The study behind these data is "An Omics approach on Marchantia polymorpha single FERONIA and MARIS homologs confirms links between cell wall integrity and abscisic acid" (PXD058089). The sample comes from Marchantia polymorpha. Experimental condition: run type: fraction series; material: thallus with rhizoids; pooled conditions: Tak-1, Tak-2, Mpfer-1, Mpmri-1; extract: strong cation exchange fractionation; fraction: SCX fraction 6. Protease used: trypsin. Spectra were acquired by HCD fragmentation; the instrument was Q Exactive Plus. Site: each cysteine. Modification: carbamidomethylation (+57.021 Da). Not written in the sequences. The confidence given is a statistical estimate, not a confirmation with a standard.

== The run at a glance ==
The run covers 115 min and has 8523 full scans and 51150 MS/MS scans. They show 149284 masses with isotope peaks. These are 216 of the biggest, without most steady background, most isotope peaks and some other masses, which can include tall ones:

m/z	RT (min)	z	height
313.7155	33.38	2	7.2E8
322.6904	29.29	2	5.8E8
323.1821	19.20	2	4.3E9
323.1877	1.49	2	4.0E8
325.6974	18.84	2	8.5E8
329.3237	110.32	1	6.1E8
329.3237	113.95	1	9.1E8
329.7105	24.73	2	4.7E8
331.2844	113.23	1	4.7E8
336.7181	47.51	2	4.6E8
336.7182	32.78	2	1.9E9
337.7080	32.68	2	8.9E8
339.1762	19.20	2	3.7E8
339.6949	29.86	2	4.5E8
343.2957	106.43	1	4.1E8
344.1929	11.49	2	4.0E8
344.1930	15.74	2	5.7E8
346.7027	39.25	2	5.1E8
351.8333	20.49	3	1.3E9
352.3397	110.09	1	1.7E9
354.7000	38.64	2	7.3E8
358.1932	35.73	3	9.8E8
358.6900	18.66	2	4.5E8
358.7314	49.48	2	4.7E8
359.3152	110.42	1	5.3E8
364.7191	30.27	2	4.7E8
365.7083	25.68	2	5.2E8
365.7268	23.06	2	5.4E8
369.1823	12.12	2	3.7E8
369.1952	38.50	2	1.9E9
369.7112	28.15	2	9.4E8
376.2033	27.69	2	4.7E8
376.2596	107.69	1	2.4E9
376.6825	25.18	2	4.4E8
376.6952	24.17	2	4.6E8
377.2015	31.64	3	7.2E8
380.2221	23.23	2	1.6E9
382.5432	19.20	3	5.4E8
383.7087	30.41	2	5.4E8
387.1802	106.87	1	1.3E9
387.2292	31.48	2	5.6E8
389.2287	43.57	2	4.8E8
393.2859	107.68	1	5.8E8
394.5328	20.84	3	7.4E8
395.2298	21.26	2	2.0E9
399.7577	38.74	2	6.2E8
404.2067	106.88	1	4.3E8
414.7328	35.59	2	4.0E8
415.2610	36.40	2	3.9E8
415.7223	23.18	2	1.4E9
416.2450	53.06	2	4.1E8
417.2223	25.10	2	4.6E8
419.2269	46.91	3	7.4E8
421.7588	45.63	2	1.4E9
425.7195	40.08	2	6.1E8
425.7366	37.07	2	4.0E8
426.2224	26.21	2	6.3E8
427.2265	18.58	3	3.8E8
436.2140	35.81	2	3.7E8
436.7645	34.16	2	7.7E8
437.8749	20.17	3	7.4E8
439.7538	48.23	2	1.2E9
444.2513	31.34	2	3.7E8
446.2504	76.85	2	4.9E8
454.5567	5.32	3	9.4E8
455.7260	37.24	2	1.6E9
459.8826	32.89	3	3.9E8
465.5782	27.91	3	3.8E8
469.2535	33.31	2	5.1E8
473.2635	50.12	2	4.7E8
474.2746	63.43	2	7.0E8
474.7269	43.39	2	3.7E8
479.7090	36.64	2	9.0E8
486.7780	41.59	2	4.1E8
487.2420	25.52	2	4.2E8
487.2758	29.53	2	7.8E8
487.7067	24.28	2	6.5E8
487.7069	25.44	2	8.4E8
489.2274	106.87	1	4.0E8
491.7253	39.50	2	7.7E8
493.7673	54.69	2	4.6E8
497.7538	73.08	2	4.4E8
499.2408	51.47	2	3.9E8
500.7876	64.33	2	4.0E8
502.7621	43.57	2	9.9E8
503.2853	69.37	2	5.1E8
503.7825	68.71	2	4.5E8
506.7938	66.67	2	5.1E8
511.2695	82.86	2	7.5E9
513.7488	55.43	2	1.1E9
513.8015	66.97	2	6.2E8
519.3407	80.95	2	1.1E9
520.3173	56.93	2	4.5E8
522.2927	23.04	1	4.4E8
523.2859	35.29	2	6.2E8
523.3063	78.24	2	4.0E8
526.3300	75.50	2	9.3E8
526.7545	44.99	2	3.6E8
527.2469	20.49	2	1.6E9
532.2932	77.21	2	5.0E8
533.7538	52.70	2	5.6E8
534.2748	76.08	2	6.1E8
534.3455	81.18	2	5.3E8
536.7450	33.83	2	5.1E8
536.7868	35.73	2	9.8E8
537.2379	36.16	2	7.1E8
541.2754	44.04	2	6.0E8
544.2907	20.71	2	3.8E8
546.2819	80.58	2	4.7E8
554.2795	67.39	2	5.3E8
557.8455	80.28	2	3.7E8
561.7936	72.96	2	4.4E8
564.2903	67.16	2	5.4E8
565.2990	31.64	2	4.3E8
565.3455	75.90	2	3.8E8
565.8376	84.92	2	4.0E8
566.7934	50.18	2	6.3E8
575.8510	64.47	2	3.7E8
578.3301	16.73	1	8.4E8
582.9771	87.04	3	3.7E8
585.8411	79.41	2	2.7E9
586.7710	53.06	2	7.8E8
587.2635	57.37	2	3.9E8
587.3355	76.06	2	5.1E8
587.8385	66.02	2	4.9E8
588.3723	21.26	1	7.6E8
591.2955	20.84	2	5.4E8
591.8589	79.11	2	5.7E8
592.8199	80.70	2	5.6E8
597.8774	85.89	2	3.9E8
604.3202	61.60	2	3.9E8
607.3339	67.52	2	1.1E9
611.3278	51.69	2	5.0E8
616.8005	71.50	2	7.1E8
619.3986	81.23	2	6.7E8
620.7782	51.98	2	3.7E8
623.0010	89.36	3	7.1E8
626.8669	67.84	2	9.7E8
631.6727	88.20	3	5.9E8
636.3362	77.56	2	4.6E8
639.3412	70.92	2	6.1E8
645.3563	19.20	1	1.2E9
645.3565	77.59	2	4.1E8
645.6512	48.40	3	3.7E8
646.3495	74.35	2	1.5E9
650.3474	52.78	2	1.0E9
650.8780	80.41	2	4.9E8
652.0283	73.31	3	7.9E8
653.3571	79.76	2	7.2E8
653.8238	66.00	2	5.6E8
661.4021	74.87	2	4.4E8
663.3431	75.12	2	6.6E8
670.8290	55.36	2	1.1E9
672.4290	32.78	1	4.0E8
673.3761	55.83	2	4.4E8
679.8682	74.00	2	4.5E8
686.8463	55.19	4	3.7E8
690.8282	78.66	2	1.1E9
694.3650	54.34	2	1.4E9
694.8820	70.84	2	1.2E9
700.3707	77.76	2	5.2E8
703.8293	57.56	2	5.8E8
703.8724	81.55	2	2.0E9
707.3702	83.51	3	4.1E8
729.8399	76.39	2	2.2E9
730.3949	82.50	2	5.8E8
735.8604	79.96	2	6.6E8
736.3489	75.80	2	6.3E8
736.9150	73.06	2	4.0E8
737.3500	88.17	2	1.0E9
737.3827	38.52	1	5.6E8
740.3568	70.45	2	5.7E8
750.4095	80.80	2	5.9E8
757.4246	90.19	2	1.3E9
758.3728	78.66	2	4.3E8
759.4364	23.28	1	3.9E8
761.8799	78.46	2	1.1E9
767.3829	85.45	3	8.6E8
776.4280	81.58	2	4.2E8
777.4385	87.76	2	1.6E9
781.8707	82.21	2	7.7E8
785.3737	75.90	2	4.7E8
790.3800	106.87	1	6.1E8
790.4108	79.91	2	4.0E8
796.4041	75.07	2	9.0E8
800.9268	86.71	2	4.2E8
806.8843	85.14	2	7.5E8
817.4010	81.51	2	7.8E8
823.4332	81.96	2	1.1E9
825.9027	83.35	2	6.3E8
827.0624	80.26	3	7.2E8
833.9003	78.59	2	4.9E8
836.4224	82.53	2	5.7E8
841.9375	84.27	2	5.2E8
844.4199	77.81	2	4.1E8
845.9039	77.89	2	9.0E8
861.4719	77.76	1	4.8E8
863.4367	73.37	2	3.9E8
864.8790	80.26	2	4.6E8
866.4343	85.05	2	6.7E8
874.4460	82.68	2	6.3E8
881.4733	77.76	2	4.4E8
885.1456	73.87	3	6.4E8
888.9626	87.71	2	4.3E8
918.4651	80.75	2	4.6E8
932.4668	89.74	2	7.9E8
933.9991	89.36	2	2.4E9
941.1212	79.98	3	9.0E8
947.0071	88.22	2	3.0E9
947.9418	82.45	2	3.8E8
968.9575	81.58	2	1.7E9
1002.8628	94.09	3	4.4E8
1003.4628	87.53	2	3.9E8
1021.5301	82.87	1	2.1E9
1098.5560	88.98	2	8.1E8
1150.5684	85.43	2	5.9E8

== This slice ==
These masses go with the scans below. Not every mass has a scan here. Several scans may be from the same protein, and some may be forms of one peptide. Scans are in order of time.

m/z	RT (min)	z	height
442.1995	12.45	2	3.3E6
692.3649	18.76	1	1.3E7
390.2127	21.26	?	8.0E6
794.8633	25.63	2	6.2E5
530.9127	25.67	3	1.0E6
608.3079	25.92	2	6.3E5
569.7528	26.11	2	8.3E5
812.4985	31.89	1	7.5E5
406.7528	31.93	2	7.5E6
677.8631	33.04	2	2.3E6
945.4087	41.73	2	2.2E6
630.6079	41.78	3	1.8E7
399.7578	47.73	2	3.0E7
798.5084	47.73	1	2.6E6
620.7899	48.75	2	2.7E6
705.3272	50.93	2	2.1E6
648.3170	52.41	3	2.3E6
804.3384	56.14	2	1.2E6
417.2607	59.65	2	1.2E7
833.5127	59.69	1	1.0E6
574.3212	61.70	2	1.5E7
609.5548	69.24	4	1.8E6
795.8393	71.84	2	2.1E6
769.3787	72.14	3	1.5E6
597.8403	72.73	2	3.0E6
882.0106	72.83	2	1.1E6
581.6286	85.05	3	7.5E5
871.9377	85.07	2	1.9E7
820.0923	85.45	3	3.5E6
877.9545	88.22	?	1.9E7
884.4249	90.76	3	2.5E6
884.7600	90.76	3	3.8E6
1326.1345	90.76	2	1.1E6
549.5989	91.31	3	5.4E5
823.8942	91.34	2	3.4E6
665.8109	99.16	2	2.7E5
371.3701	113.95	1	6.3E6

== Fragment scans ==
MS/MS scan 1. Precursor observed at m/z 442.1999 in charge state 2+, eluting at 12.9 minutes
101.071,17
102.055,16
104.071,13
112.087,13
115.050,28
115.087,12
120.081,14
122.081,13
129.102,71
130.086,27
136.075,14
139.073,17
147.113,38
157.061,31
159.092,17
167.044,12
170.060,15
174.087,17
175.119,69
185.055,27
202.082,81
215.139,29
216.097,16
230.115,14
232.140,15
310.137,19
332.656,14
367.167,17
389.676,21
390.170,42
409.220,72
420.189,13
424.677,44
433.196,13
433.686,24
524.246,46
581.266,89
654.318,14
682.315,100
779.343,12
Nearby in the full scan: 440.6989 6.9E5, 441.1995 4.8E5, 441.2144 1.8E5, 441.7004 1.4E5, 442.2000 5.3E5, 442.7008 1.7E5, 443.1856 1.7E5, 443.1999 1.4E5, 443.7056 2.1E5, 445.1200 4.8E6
Fragment matches:
175.119  y1
409.220  y3
524.246  y4
581.266  y5
682.315  y6
202.082  b2
332.656  y6-H2O++
389.676  y7-H2O++
390.170  y7-NH3++
185.055  b2-NH3
174.087  a2
433.196  precursor-H2O++
433.686  precursor-NH3++
216.097  int(NT)
112.087  imm. R-NH3
120.081  imm. F
Putative peptide: SNTGDSFR (0.99)

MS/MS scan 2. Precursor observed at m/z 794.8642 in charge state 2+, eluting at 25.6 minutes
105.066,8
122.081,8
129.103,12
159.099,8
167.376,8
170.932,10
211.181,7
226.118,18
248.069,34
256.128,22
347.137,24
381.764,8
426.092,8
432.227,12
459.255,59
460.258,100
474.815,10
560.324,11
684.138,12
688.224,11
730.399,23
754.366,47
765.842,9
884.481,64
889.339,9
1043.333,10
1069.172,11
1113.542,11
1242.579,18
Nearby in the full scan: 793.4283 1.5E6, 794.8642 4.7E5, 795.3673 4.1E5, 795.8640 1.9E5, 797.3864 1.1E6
Fragment matches:
432.227  y4
884.481  y8
1113.542  y10
1242.579  y11
248.069  b2
347.137  b3
129.103  y1-H2O
688.224  b6-NH3
Putative peptide: SCVENDPAQRPGMK (0.90)

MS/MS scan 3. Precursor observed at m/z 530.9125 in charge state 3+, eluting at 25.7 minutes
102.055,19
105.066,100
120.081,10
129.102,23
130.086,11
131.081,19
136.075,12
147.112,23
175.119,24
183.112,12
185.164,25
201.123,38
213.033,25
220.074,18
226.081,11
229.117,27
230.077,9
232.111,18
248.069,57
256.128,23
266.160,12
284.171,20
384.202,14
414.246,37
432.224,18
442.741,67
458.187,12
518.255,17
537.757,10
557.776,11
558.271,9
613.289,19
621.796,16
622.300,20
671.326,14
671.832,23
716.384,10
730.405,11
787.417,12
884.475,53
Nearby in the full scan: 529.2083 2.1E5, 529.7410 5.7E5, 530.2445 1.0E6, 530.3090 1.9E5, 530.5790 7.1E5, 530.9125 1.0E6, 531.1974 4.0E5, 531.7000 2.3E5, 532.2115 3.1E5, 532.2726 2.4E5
Fragment matches:
147.112  y1
432.224  y4
716.384  y6
787.417  y7
884.475  y8
442.741  y8++
621.796  y11++
671.326  y12++
248.069  b2
129.102  y1-H2O
130.086  y1-NH3
613.289  y11-NH3++
220.074  a2
458.187  int(VEND)
102.055  imm. E
622.300  y11++ M+1
671.832  y12++ M+1
Putative peptide: SCVENDPAQRPGMK picked at isotope +2 (0.99)

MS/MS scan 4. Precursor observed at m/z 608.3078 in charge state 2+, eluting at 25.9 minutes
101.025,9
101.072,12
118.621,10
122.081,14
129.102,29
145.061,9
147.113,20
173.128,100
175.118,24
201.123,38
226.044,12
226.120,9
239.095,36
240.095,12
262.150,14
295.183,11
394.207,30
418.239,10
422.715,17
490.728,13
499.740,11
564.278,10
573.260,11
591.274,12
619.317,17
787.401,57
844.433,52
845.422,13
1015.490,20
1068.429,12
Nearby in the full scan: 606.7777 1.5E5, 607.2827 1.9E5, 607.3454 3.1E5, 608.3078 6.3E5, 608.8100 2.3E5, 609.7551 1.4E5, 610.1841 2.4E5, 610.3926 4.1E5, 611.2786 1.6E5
Fragment matches:
175.118  y1
262.150  y2
418.239  y4
619.317  y6
787.401  y8
394.207  y8++
844.433  y9
422.715  y9++
1015.490  y11
201.123  b2
499.740  y11-NH3++
173.128  a2
226.120  int(GPA)
Putative peptide: SLGNGPASNGVSR (0.99)

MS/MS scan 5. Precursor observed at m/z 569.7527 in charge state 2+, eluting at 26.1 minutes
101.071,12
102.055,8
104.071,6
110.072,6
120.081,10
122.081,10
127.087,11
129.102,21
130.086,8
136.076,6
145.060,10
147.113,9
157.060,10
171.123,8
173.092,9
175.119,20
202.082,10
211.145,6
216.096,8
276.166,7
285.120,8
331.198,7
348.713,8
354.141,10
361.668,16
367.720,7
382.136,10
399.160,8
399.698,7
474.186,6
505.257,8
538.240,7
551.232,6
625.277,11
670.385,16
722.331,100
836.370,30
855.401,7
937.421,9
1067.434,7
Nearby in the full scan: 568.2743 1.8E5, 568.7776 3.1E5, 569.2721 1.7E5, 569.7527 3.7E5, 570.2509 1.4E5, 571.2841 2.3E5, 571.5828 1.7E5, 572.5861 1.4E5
Fragment matches:
175.119  y1
276.166  y2
538.240  y4
625.277  y5
722.331  y6
361.668  y6++
836.370  y7
937.421  y8
145.060  b2
202.082  b3
285.120  b4-H2O
399.160  b5-H2O
216.096  int(TN)
Putative peptide: SGGTNPSMMTR (0.99)

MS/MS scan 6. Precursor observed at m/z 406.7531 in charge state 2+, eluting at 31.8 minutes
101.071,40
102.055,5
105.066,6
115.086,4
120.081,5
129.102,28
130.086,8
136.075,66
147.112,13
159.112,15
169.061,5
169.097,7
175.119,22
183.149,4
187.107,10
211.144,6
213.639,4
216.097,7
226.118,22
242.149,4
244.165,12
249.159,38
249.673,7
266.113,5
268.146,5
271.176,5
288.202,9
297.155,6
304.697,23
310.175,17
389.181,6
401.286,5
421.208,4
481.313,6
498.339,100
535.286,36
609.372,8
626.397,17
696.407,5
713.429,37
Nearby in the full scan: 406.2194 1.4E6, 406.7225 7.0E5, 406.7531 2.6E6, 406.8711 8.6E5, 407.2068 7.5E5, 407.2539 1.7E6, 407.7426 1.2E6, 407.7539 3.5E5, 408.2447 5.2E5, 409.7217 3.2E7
Fragment matches:
175.119  y1
288.202  y2
401.286  y3
498.339  y4
249.673  y4++
626.397  y5
713.429  y6
187.107  b2
271.176  y2-NH3
481.313  y4-NH3
609.372  y5-NH3
696.407  y6-NH3
169.097  b2-H2O
297.155  b3-H2O
159.112  a2
183.149  int(PI-CO)
211.144  int(PI)
216.097  int(SQ)
226.118  int(QP)
101.071  imm. Q
Putative peptide: VSQPIIR (0.99)

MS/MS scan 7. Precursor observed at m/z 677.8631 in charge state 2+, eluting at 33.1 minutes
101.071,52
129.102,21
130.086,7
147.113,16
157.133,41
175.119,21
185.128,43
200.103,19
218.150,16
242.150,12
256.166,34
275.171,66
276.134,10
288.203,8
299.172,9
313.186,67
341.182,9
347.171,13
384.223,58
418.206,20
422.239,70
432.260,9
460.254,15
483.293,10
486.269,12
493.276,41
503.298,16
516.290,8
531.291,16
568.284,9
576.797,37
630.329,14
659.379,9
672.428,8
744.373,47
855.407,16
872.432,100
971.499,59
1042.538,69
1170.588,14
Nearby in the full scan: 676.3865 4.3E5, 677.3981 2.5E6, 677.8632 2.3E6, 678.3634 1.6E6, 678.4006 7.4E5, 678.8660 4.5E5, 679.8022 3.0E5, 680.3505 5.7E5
Fragment matches:
175.119  y1
288.203  y2
516.290  y4
630.329  y5
744.373  y6
872.432  y7
971.499  y8
1042.538  y9
1170.588  y10
185.128  b2
313.186  b3
384.223  b4
483.293  b5
855.407  y7-NH3
157.133  a2
200.103  int(QA)
242.150  int(LQ)
299.172  int(QAV)
101.071  imm. Q
Putative peptide: ALQAVQNNNNIR (0.99)

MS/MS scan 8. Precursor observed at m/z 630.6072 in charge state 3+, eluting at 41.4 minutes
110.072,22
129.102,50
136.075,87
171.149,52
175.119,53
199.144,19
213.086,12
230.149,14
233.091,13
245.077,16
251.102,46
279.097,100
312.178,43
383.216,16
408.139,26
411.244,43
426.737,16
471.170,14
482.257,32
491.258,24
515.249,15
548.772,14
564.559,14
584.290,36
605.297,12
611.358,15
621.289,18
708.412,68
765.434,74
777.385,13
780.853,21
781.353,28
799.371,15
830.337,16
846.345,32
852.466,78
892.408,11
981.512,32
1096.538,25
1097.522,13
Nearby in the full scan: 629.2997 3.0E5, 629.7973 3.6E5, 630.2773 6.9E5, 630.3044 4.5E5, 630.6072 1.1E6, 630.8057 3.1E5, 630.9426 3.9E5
Fragment matches:
175.119  y1
312.178  y2
383.216  y3
584.290  y6
799.371  y8
846.345  y15++
564.559  y15+++
199.144  b2
171.149  a2
471.170  int(PDEE)
110.072  imm. H
Putative peptide: VVPDEEFDCSQGGSAHR (0.90)

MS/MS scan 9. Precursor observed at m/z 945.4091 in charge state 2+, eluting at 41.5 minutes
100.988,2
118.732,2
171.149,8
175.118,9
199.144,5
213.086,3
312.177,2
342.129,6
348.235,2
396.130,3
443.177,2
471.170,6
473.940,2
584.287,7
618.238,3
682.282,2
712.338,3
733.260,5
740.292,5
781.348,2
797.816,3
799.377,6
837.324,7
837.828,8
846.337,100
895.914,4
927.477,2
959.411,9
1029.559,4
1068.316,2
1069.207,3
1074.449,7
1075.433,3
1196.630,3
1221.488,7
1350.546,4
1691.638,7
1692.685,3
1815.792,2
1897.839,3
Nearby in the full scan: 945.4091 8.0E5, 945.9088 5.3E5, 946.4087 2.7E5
Same neutral mass as scan 8, in a different charge state and at about the same time. The peaks in common include that scan's b2, y1, y2, y6, y8 and y15++.
Fragment matches:
175.118  y1
312.177  y2
584.287  y6
712.338  y7
799.377  y8
959.411  y9
1074.449  y10
1221.488  y11
1350.546  y12
740.292  y13++
797.816  y14++
1691.638  y15
846.337  y15++
199.144  b2
837.324  y15-H2O++
837.828  y15-NH3++
171.149  a2
213.086  int(PD)
342.129  int(PDE)
471.170  int(PDEE)
618.238  int(PDEEF)
733.260  int(PDEEFD)
Putative peptide: VVPDEEFDCSQGGSAHR (0.99)

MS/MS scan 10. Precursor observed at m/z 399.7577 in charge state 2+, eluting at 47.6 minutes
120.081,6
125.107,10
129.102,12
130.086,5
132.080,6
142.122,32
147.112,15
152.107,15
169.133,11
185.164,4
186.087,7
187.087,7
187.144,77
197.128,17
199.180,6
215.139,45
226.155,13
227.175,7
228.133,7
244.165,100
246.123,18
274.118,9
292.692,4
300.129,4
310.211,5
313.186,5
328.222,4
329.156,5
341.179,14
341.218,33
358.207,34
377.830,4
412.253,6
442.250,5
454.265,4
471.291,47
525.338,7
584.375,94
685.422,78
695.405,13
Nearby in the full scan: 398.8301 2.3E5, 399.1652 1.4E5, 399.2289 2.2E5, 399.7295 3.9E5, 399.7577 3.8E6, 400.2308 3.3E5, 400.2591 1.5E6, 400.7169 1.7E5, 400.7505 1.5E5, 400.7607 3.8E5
Fragment matches:
147.112  y1
244.165  y2
358.207  y3
471.291  y4
584.375  y5
292.692  y5++
685.422  y6
215.139  b2
328.222  b3
129.102  y1-H2O
130.086  y1-NH3
226.155  y2-H2O
341.179  y3-NH3
454.265  y4-NH3
197.128  b2-H2O
310.211  b3-H2O
187.144  a2
199.180  int(IL-CO)
227.175  int(IL)
228.133  int(LN)
341.218  int(ILN)
Putative peptide: LTILNPK (0.95)

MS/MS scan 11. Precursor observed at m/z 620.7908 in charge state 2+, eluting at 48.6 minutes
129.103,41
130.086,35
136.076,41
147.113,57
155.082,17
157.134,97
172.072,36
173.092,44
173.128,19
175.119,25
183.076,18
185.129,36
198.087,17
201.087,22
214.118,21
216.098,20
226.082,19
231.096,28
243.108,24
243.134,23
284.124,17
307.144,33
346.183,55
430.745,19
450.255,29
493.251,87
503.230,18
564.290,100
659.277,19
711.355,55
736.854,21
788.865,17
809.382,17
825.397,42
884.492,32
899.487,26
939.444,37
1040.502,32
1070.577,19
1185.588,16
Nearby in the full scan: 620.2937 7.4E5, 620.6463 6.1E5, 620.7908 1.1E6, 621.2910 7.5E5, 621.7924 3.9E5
Fragment matches:
175.119  y1
346.183  y3
493.251  y4
564.290  y5
711.355  y6
825.397  y7
939.444  y8
201.087  b2
183.076  b2-H2O
284.124  b3-H2O
659.277  b6-H2O
173.092  a2
172.072  int(GN)
198.087  int(TN-H2O)
216.098  int(TN)
Putative peptide: EATNNFAFGNR (0.99)

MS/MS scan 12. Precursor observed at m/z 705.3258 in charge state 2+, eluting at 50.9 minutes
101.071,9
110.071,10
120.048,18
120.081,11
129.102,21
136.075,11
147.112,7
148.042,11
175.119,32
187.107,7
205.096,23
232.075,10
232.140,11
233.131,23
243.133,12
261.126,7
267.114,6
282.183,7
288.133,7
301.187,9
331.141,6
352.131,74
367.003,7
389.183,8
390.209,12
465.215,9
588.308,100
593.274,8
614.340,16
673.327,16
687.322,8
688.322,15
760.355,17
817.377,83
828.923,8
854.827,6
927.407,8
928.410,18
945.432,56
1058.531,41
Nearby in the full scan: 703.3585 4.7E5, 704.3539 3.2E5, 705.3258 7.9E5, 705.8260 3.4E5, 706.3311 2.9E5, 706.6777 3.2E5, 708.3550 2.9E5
Fragment matches:
175.119  y1
232.140  y2
390.209  y4
588.308  y6
760.355  y8
817.377  y9
945.432  y10
205.096  b2
352.131  b3
465.215  b4
593.274  b5
928.410  y10-NH3
288.133  b3-CH4SO
673.327  precursor-CH4SO++
233.131  int(M(ox)I-CO)
261.126  int(M(ox)I)
389.183  int(M(ox)IQ)
101.071  imm. Q
120.081  imm. F
Putative peptide: GFM(ox)IQGGDPTGTGR (0.99)

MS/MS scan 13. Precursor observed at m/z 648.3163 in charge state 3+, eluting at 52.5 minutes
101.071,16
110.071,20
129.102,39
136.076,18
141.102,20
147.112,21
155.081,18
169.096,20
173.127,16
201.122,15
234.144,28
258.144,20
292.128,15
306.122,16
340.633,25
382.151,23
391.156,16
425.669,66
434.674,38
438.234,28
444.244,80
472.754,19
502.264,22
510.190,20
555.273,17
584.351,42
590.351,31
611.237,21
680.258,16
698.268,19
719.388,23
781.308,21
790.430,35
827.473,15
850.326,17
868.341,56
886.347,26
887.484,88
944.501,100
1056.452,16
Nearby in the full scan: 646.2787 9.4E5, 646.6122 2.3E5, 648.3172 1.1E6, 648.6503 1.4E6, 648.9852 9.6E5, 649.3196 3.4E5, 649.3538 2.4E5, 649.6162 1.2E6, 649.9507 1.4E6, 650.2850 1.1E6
Fragment matches:
147.112  y1
234.144  y2
590.351  y6
719.388  y7
790.430  y8
887.484  y9
444.244  y9++
944.501  y10
472.754  y10++
510.190  b5
611.237  b6
306.122  b6++
698.268  b7
886.347  b9
1056.452  b11
129.102  y1-H2O
680.258  b7-H2O
340.633  b7-H2O++
781.308  b8-H2O
391.156  b8-H2O++
868.341  b9-H2O
434.674  b9-H2O++
141.102  int(PA-CO)
155.081  int(GP)
169.096  int(PA)
173.127  int(SL-CO)
201.122  int(SL)
258.144  int(SLG)
555.273  int(PAESGL)
110.071  imm. H
Putative peptide: HDAGETSTSLGPAESGLVSK (0.99)

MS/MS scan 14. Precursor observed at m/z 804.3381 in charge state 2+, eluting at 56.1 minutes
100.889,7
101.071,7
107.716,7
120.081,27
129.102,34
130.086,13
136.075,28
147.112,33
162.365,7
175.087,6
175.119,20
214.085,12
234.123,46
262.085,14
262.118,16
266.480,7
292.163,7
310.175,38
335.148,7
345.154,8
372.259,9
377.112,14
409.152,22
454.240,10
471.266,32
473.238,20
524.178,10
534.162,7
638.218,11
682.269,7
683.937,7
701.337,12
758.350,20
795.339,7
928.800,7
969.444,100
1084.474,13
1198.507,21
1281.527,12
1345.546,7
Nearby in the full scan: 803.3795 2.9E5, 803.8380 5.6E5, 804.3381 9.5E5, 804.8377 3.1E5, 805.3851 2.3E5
Fragment matches:
147.112  y1
310.175  y2
473.238  y3
701.337  y5
758.350  y6
969.444  y8
1084.474  y9
1198.507  y10
1345.546  y11
262.118  b2
409.152  b3
638.218  b5
129.102  y1-H2O
130.086  y1-NH3
292.163  y2-H2O
345.154  b3-CH4SO
234.123  a2
262.085  int(M(ox)N)
377.112  int(M(ox)ND)
524.178  int(FM(ox)ND)
120.081  imm. F
136.075  imm. Y
Putative peptide: NFM(ox)NDPNGPMYYK picked at isotope +1 (0.99)

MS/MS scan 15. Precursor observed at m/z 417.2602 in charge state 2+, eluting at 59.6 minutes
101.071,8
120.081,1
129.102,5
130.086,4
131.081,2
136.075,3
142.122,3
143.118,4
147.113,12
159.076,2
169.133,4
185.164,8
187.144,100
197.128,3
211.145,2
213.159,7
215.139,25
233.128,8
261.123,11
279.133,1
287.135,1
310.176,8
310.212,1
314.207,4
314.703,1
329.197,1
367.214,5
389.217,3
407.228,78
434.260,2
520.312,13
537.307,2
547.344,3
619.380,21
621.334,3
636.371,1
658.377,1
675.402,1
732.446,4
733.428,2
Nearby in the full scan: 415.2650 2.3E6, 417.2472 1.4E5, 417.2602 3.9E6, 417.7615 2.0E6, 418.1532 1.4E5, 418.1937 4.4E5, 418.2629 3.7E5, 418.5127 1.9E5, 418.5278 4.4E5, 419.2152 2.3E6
Fragment matches:
147.113  y1
310.176  y2
407.228  y3
520.312  y4
619.380  y5
215.139  b2
314.207  b3
129.102  y1-H2O
130.086  y1-NH3
389.217  y3-H2O
197.128  b2-H2O
187.144  a2
185.164  int(LV-CO)
211.145  int(IP)
213.159  int(LV)
233.128  int(PY-CO)
261.123  int(PY)
310.212  int(VIP)
136.075  imm. Y
Putative peptide: TLVIPYK (0.99)

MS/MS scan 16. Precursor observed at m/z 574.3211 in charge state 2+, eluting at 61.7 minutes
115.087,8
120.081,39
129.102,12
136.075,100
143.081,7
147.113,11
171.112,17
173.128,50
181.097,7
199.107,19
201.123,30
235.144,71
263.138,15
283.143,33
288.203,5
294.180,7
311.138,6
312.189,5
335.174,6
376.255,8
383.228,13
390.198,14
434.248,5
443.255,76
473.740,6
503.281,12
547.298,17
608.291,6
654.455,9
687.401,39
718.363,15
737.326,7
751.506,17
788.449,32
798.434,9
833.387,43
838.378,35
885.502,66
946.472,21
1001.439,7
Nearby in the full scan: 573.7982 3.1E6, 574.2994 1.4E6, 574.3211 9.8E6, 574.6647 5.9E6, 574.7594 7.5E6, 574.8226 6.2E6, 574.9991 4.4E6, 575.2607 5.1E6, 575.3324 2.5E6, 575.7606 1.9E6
Fragment matches:
147.113  y1
390.198  y3
503.281  y4
687.401  y6
788.449  y7
885.502  y8
443.255  y8++
263.138  b2
129.102  y1-H2O
434.248  y8-H2O++
235.144  a2
171.112  int(PT-CO)
181.097  int(PT-H2O)
199.107  int(PT)
294.180  int(PTL-H2O)
312.189  int(PTL)
383.228  int(PTLA)
136.075  imm. Y
Putative peptide: VYPTLAINEK (0.99)

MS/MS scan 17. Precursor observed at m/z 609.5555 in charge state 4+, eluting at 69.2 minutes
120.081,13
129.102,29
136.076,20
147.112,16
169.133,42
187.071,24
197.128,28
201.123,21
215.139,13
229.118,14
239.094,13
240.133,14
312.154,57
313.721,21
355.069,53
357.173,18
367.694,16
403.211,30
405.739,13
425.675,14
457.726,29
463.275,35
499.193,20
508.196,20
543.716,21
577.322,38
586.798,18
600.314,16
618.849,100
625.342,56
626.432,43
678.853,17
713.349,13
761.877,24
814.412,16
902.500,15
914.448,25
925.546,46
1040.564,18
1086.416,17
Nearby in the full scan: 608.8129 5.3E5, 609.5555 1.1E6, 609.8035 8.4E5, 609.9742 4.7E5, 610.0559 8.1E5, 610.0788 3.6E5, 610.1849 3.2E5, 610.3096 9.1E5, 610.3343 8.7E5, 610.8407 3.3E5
Fragment matches:
147.112  y1
626.432  y5
313.721  y5++
925.546  y8
463.275  y8++
1040.564  y9
618.849  y11++
508.196  b9++
1086.416  b10
543.716  b10++
129.102  y1-H2O
405.739  y7-H2O++
425.675  b8-H2O++
499.193  b9-H2O++
312.154  int(PVD)
Putative peptide: N(deam)GQHQSQSM(ox)AIPVDPSDPLLRK (0.70); another sequence or form (0.30)

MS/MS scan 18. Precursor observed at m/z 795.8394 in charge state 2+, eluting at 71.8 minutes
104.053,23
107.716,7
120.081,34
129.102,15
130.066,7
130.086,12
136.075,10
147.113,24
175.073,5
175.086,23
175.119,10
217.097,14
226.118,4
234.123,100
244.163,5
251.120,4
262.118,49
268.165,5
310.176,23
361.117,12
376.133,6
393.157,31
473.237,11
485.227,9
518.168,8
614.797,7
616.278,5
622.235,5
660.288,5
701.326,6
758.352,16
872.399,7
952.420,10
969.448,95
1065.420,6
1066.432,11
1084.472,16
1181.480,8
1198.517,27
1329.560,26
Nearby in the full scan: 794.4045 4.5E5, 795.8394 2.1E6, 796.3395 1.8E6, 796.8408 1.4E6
Fragment matches:
147.113  y1
310.176  y2
473.237  y3
701.326  y5
758.352  y6
872.399  y7
969.448  y8
485.227  y8++
1084.472  y9
1198.517  y10
1329.560  y11
262.118  b2
393.157  b3
622.235  b5
129.102  y1-H2O
130.086  y1-NH3
952.420  y8-NH3
1181.480  y10-NH3
376.133  b3-NH3
234.123  a2
361.117  int(MND)
104.053  imm. M
120.081  imm. F
136.075  imm. Y
Putative peptide: NFMNDPNGPMYYK (0.99)

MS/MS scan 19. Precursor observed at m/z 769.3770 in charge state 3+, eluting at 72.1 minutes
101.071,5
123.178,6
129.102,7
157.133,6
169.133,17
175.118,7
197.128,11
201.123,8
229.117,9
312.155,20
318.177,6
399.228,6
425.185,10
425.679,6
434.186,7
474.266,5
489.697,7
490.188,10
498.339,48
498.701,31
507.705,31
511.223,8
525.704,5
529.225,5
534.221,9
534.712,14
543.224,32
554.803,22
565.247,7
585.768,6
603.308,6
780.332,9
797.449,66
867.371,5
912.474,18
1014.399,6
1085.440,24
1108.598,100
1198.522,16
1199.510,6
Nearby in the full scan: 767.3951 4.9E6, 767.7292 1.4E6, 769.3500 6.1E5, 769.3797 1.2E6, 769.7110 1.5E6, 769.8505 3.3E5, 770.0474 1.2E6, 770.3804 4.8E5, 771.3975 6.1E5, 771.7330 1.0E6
Fragment matches:
175.118  y1
498.339  y4
797.449  y7
399.228  y7++
912.474  y8
1108.598  y10
554.803  y10++
565.247  b5
780.332  b7
867.371  b8
434.186  b8++
1014.399  b9
507.705  b9++
1085.440  b10
543.224  b10++
1198.522  b11
425.185  b8-H2O++
425.679  b8-NH3++
498.701  b9-H2O++
534.221  b10-H2O++
534.712  b10-NH3++
169.133  int(PV-CO)
197.128  int(PV)
312.155  int(PVD)
101.071  imm. Q
Putative peptide: NGQHQSQSM(ox)AIPVDPSDPLLR (0.99)

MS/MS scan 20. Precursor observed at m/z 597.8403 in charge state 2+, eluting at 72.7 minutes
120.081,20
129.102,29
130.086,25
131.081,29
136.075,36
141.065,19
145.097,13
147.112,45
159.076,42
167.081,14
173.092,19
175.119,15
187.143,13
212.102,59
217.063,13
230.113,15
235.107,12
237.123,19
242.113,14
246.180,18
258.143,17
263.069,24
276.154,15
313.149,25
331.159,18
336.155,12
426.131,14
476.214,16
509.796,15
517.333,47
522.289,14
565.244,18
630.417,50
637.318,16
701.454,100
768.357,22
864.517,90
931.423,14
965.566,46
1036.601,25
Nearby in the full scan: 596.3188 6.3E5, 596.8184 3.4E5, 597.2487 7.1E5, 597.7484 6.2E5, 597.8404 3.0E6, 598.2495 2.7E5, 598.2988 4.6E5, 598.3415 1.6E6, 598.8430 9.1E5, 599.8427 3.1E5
Fragment matches:
147.112  y1
246.180  y2
517.333  y5
630.417  y6
701.454  y7
864.517  y8
965.566  y9
1036.601  y10
159.076  b2
230.113  b3
331.159  b4
129.102  y1-H2O
130.086  y1-NH3
509.796  y10-H2O++
141.065  b2-H2O
212.102  b3-H2O
313.149  b4-H2O
476.214  b5-H2O
131.081  a2
145.097  int(AT-CO)
173.092  int(AT)
235.107  int(YA)
336.155  int(ATY)
136.075  imm. Y
Putative peptide: ASATYALGTLVK (0.99)
Looks chimeric with: M(ox)DYMDFVEK, 2+, precursor 597.25. Ions: b2 263.069, y2 276.154, b3 426.131, y4 522.289, y5 637.318, y6 768.357, y7 931.423

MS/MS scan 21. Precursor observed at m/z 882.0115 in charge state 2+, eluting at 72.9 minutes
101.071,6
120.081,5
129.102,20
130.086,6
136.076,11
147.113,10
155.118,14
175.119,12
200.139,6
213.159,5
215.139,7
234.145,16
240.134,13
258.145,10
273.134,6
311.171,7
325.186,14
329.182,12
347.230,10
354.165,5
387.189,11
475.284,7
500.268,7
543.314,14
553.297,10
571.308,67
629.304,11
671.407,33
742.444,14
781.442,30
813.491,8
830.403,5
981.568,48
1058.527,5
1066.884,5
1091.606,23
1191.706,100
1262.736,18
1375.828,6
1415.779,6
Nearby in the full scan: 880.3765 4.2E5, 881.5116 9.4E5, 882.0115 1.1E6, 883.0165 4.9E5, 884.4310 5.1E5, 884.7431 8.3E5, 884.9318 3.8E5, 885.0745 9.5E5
Fragment matches:
147.113  y1
234.145  y2
347.230  y3
475.284  y4
671.407  y6
742.444  y7
813.491  y8
981.568  y10
1191.706  y12
1262.736  y13
1375.828  y14
258.145  b2
387.189  b3
500.268  b4
571.308  b5
781.442  b7
1091.606  b11
1415.779  b14
129.102  y1-H2O
130.086  y1-NH3
240.134  b2-H2O
553.297  b5-H2O
543.314  a5
311.171  int(PAAA)
325.186  int(PVQ)
329.182  int(QIS)
101.071  imm. Q
Putative peptide: KEELAPLPAAAPVQISK picked at isotope +1 (0.99)

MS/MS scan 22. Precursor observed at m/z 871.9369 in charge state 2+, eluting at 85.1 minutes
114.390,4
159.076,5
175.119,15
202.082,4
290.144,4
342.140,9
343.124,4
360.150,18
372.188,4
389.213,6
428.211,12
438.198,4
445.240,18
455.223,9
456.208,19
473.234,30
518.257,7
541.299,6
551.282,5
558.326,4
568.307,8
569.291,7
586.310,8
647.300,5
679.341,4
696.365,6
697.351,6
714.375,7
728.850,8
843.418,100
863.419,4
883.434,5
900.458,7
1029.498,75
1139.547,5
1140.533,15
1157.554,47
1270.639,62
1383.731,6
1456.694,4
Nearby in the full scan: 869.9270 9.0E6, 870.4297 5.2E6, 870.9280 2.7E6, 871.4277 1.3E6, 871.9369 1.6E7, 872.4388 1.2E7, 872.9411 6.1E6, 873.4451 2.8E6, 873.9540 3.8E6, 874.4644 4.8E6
Fragment matches:
175.119  y1
290.144  y2
389.213  y3
518.257  y4
647.300  y5
843.418  y7
1029.498  y8
1157.554  y9
1270.639  y10
1383.731  y11
159.076  b2
360.150  b4
473.234  b5
714.375  b7
900.458  b8
372.188  y3-NH3
1139.547  y9-H2O
1140.533  y9-NH3
342.140  b4-H2O
343.124  b4-NH3
455.223  b5-H2O
456.208  b5-NH3
568.307  b6-H2O
569.291  b6-NH3
696.365  b7-H2O
697.351  b7-NH3
883.434  b8-NH3
445.240  a5
863.419  precursor-NH3++
202.082  int(SN)
Putative peptide: TGSNILQWPVEEVDR (0.99)

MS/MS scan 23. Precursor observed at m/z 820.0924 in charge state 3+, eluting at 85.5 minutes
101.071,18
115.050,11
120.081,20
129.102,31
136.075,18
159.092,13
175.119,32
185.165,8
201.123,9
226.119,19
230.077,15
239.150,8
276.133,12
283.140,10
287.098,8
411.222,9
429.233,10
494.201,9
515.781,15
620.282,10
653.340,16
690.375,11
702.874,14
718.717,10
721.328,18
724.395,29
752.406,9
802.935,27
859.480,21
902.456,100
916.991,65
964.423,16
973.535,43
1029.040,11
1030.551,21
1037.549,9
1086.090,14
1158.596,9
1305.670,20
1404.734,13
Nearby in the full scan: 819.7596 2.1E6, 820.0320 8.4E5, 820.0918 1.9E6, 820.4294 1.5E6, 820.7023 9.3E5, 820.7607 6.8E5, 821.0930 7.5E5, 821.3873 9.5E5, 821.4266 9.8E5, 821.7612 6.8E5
Fragment matches:
175.119  y1
690.375  y6
902.456  y8
1030.551  y9
515.781  y9++
1158.596  y10
1305.670  y11
653.340  y11++
1404.734  y12
702.874  y12++
752.406  y13++
802.935  y14++
859.480  y15++
916.991  y16++
973.535  y17++
1037.549  y18++
1086.090  y19++
115.050  b2
230.077  b3
287.098  b4
1029.040  y18-NH3++
494.201  b6-H2O
201.123  int(TV)
226.119  int(PQ)
276.133  int(FQ)
283.140  int(GPQ)
429.233  int(DITV)
101.071  imm. Q
120.081  imm. F
Putative peptide: GGDGPQLDITVVFQKPDVTTVDR picked at isotope +1 (0.99)

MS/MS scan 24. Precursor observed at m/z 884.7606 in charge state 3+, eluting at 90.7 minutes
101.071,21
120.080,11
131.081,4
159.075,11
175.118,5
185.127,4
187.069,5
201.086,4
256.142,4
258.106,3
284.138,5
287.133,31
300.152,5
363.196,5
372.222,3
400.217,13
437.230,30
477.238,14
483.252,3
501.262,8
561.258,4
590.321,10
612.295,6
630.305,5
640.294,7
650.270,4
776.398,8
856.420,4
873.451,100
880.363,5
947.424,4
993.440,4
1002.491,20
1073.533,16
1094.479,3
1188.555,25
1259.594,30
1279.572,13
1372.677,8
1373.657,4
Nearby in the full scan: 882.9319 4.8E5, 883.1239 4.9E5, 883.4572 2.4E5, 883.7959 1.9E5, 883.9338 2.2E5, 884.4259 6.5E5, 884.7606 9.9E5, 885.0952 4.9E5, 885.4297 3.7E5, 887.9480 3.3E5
Fragment matches:
175.118  y1
363.196  y3
477.238  y4
590.321  y5
776.398  y6
873.451  y7
437.230  y7++
1002.491  y8
1073.533  y9
1188.555  y10
1259.594  y11
1372.677  y12
159.075  b2
287.133  b3
400.217  b4
501.262  b5
630.305  b6
947.424  b9
1279.572  b12
856.420  y7-NH3
483.252  b5-H2O
612.295  b6-H2O
131.081  a2
372.222  a4
185.127  int(AL)
187.069  int(AD)
201.086  int(AE)
256.142  int(PW-CO)
258.106  int(ADA)
284.138  int(PW)
300.152  int(LAD)
101.071  imm. Q
120.080  imm. F
Putative peptide: SAQITETTDFNALADAEPWLNSTR picked at isotope +1 (0.99)

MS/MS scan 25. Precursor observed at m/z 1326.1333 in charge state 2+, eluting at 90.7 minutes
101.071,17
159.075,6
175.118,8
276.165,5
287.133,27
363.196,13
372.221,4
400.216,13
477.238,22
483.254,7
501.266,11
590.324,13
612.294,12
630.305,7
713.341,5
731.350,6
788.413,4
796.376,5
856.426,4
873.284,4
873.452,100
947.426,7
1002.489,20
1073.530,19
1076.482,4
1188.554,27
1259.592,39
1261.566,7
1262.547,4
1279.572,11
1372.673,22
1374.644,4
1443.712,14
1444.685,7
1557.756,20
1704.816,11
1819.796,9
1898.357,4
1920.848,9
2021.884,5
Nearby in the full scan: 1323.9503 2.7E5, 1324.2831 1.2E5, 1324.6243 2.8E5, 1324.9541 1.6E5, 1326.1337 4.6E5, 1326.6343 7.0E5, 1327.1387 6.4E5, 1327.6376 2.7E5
Fragment matches:
175.118  y1
276.165  y2
363.196  y3
477.238  y4
590.324  y5
873.452  y7
1002.489  y8
1073.530  y9
1188.554  y10
1259.592  y11
1372.673  y12
1443.712  y13
1557.756  y14
1704.816  y15
159.075  b2
287.133  b3
400.216  b4
501.266  b5
630.305  b6
731.350  b7
947.426  b9
1279.572  b12
856.426  y7-NH3
483.254  b5-H2O
612.294  b6-H2O
713.341  b7-H2O
1076.482  b10-H2O
1261.566  b12-H2O
1262.547  b12-NH3
1374.644  b13-H2O
372.221  a4
101.071  imm. Q
Putative peptide: SAQITETTDFNALADAEPWLNSTR (0.99)

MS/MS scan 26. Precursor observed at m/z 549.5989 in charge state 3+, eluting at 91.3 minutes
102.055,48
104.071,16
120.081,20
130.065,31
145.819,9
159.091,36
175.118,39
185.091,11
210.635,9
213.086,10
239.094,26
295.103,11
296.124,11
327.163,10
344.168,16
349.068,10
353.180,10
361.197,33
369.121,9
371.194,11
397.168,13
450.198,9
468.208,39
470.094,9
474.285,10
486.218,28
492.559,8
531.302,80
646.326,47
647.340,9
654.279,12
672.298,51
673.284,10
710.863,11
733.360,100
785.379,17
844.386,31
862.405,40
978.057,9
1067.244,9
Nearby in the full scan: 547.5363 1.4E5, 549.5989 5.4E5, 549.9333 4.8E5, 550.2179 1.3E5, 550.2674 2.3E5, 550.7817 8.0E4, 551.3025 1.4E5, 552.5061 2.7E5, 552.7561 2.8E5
Fragment matches:
175.118  y1
361.197  y2
474.285  y3
531.302  y4
646.326  y5
733.360  y6
862.405  y7
213.086  b2
486.218  b5
672.298  b6
785.379  b7
344.168  y2-NH3
844.386  y7-H2O
296.124  b3-H2O
397.168  b4-H2O
468.208  b5-H2O
654.279  b6-H2O
185.091  a2
371.194  int(PTTA)
102.055  imm. E
159.091  imm. W
Putative peptide: DPTTAWLESDGLWR (0.99)

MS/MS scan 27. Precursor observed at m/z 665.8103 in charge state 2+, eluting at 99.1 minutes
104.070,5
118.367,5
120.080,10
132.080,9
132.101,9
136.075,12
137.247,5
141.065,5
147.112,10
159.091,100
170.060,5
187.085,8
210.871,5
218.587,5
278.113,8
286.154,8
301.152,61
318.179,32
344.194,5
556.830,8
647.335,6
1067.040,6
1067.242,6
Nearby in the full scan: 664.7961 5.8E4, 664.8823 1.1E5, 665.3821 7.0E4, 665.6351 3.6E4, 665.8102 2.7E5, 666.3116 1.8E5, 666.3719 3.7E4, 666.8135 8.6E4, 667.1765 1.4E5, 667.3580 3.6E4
Fragment matches: no assignments
Putative peptide: unassigned

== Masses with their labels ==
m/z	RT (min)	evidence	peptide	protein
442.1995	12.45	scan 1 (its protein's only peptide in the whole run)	SNTGDSFR	PARP-type domain-containing protein (A0A176WAX1) (rests on one peptide)
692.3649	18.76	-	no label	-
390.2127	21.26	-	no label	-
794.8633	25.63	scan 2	SCVENDPAQRPGMK	Uncharacterized protein (A0A176WC36)
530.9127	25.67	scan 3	SCVENDPAQRPGMK picked at isotope +2	Uncharacterized protein (A0A176WC36)
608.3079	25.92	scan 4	SLGNGPASNGVSR	Raptor N-terminal CASPase-like domain-containing protein (A0A176WKI0)
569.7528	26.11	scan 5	SGGTNPSMMTR	Uncharacterized protein (A0A176WC36)
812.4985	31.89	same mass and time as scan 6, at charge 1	VSQPIIR	Uncharacterized protein (A0A176WC36)
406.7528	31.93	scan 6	VSQPIIR	Uncharacterized protein (A0A176WC36)
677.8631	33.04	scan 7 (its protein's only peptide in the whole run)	ALQAVQNNNNIR	RecQ mediated genome instability protein 1 OB-fold domain-containing protein (A0A176WIJ2) (rests on one peptide)
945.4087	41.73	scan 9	VVPDEEFDCSQGGSAHR	Uncharacterized protein (A0A176VVR0)
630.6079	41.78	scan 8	VVPDEEFDCSQGGSAHR	Uncharacterized protein (A0A176VVR0)
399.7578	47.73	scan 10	LTILNPK	ATP citrate synthase (A0A176WA76)
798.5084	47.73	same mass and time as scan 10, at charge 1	LTILNPK	ATP citrate synthase (A0A176WA76)
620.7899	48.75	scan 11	EATNNFAFGNR	Uncharacterized protein (A0A176WC36)
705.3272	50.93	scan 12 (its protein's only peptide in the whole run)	GFM(ox)IQGGDPTGTGR	Peptidyl-prolyl cis-trans isomerase (A0A176WMQ9) (rests on one peptide)
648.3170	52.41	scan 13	HDAGETSTSLGPAESGLVSK	Raptor N-terminal CASPase-like domain-containing protein (A0A176WKI0)
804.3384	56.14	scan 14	NFM(ox)NDPNGPMYYK picked at isotope +1	Uncharacterized protein (A0A176VVR0)
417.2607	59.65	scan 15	TLVIPYK	Uncharacterized protein (A0A176WC36)
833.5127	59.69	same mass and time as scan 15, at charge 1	TLVIPYK	Uncharacterized protein (A0A176WC36)
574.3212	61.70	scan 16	VYPTLAINEK	Uncharacterized protein (A0A176VVR0)
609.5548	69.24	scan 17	N(deam)GQHQSQSM(ox)AIPVDPSDPLLRK (uncertain)	Uncharacterized protein (A0A176VVR0), if the peptide is right
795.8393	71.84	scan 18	NFMNDPNGPMYYK	Uncharacterized protein (A0A176VVR0)
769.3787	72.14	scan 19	NGQHQSQSM(ox)AIPVDPSDPLLR	Uncharacterized protein (A0A176VVR0)
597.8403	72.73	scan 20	ASATYALGTLVK	Raptor N-terminal CASPase-like domain-containing protein (A0A176WKI0)
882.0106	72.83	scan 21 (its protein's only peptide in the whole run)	KEELAPLPAAAPVQISK picked at isotope +1	RecQ mediated genome instability protein 1 OB-fold domain-containing protein (A0A176WIJ2) (rests on one peptide)
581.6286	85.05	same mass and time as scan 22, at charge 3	TGSNILQWPVEEVDR	Uncharacterized protein (A0A176VVR0)
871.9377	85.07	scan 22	TGSNILQWPVEEVDR	Uncharacterized protein (A0A176VVR0)
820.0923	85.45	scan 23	GGDGPQLDITVVFQKPDVTTVDR picked at isotope +1	Uncharacterized protein (A0A176VVR0)
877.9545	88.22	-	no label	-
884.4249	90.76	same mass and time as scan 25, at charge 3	SAQITETTDFNALADAEPWLNSTR	ATP citrate synthase (A0A176WA76)
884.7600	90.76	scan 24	SAQITETTDFNALADAEPWLNSTR picked at isotope +1	ATP citrate synthase (A0A176WA76)
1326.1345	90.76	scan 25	SAQITETTDFNALADAEPWLNSTR	ATP citrate synthase (A0A176WA76)
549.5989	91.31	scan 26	DPTTAWLESDGLWR	Uncharacterized protein (A0A176VVR0)
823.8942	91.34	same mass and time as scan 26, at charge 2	DPTTAWLESDGLWR	Uncharacterized protein (A0A176VVR0)
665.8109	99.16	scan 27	no label	-
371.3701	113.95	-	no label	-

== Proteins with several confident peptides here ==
- Scans 2, 3, 5, 6, 11 and 15: 5 peptides of Uncharacterized protein (AXG93_4876s1090, A0A176WC36). These scans cover residues 216-229, 362-372, 514-524 and 622-635 of its 718 residues.
- Scans 4, 13 and 20: 3 peptides of Raptor N-terminal CASPase-like domain-containing protein (AXG93_4689s1450, A0A176WKI0). These scans cover residues 75-94, 680-691 and 844-856 of its 1416 residues.
- Scans 7 and 21: 2 peptides of RecQ mediated genome instability protein 1 OB-fold domain-containing protein (AXG93_673s1240, A0A176WIJ2). These scans cover residues 206-217 and 242-258 of its 578 residues.
- Scans 8, 9, 14, 16, 18, 19, 22, 23 and 26: 7 peptides of Uncharacterized protein (AXG93_4343s1510, A0A176VVR0). These scans cover residues 140-152, 224-244, 268-281, 459-473, 496-535 and 630-639 of its 670 residues. Scan 17 may belong here too.
- Scans 10, 24 and 25: 2 peptides of ATP citrate synthase (AXG93_4908s1150, A0A176WA76). These scans cover residues 31-54 and 263-269 of its 423 residues.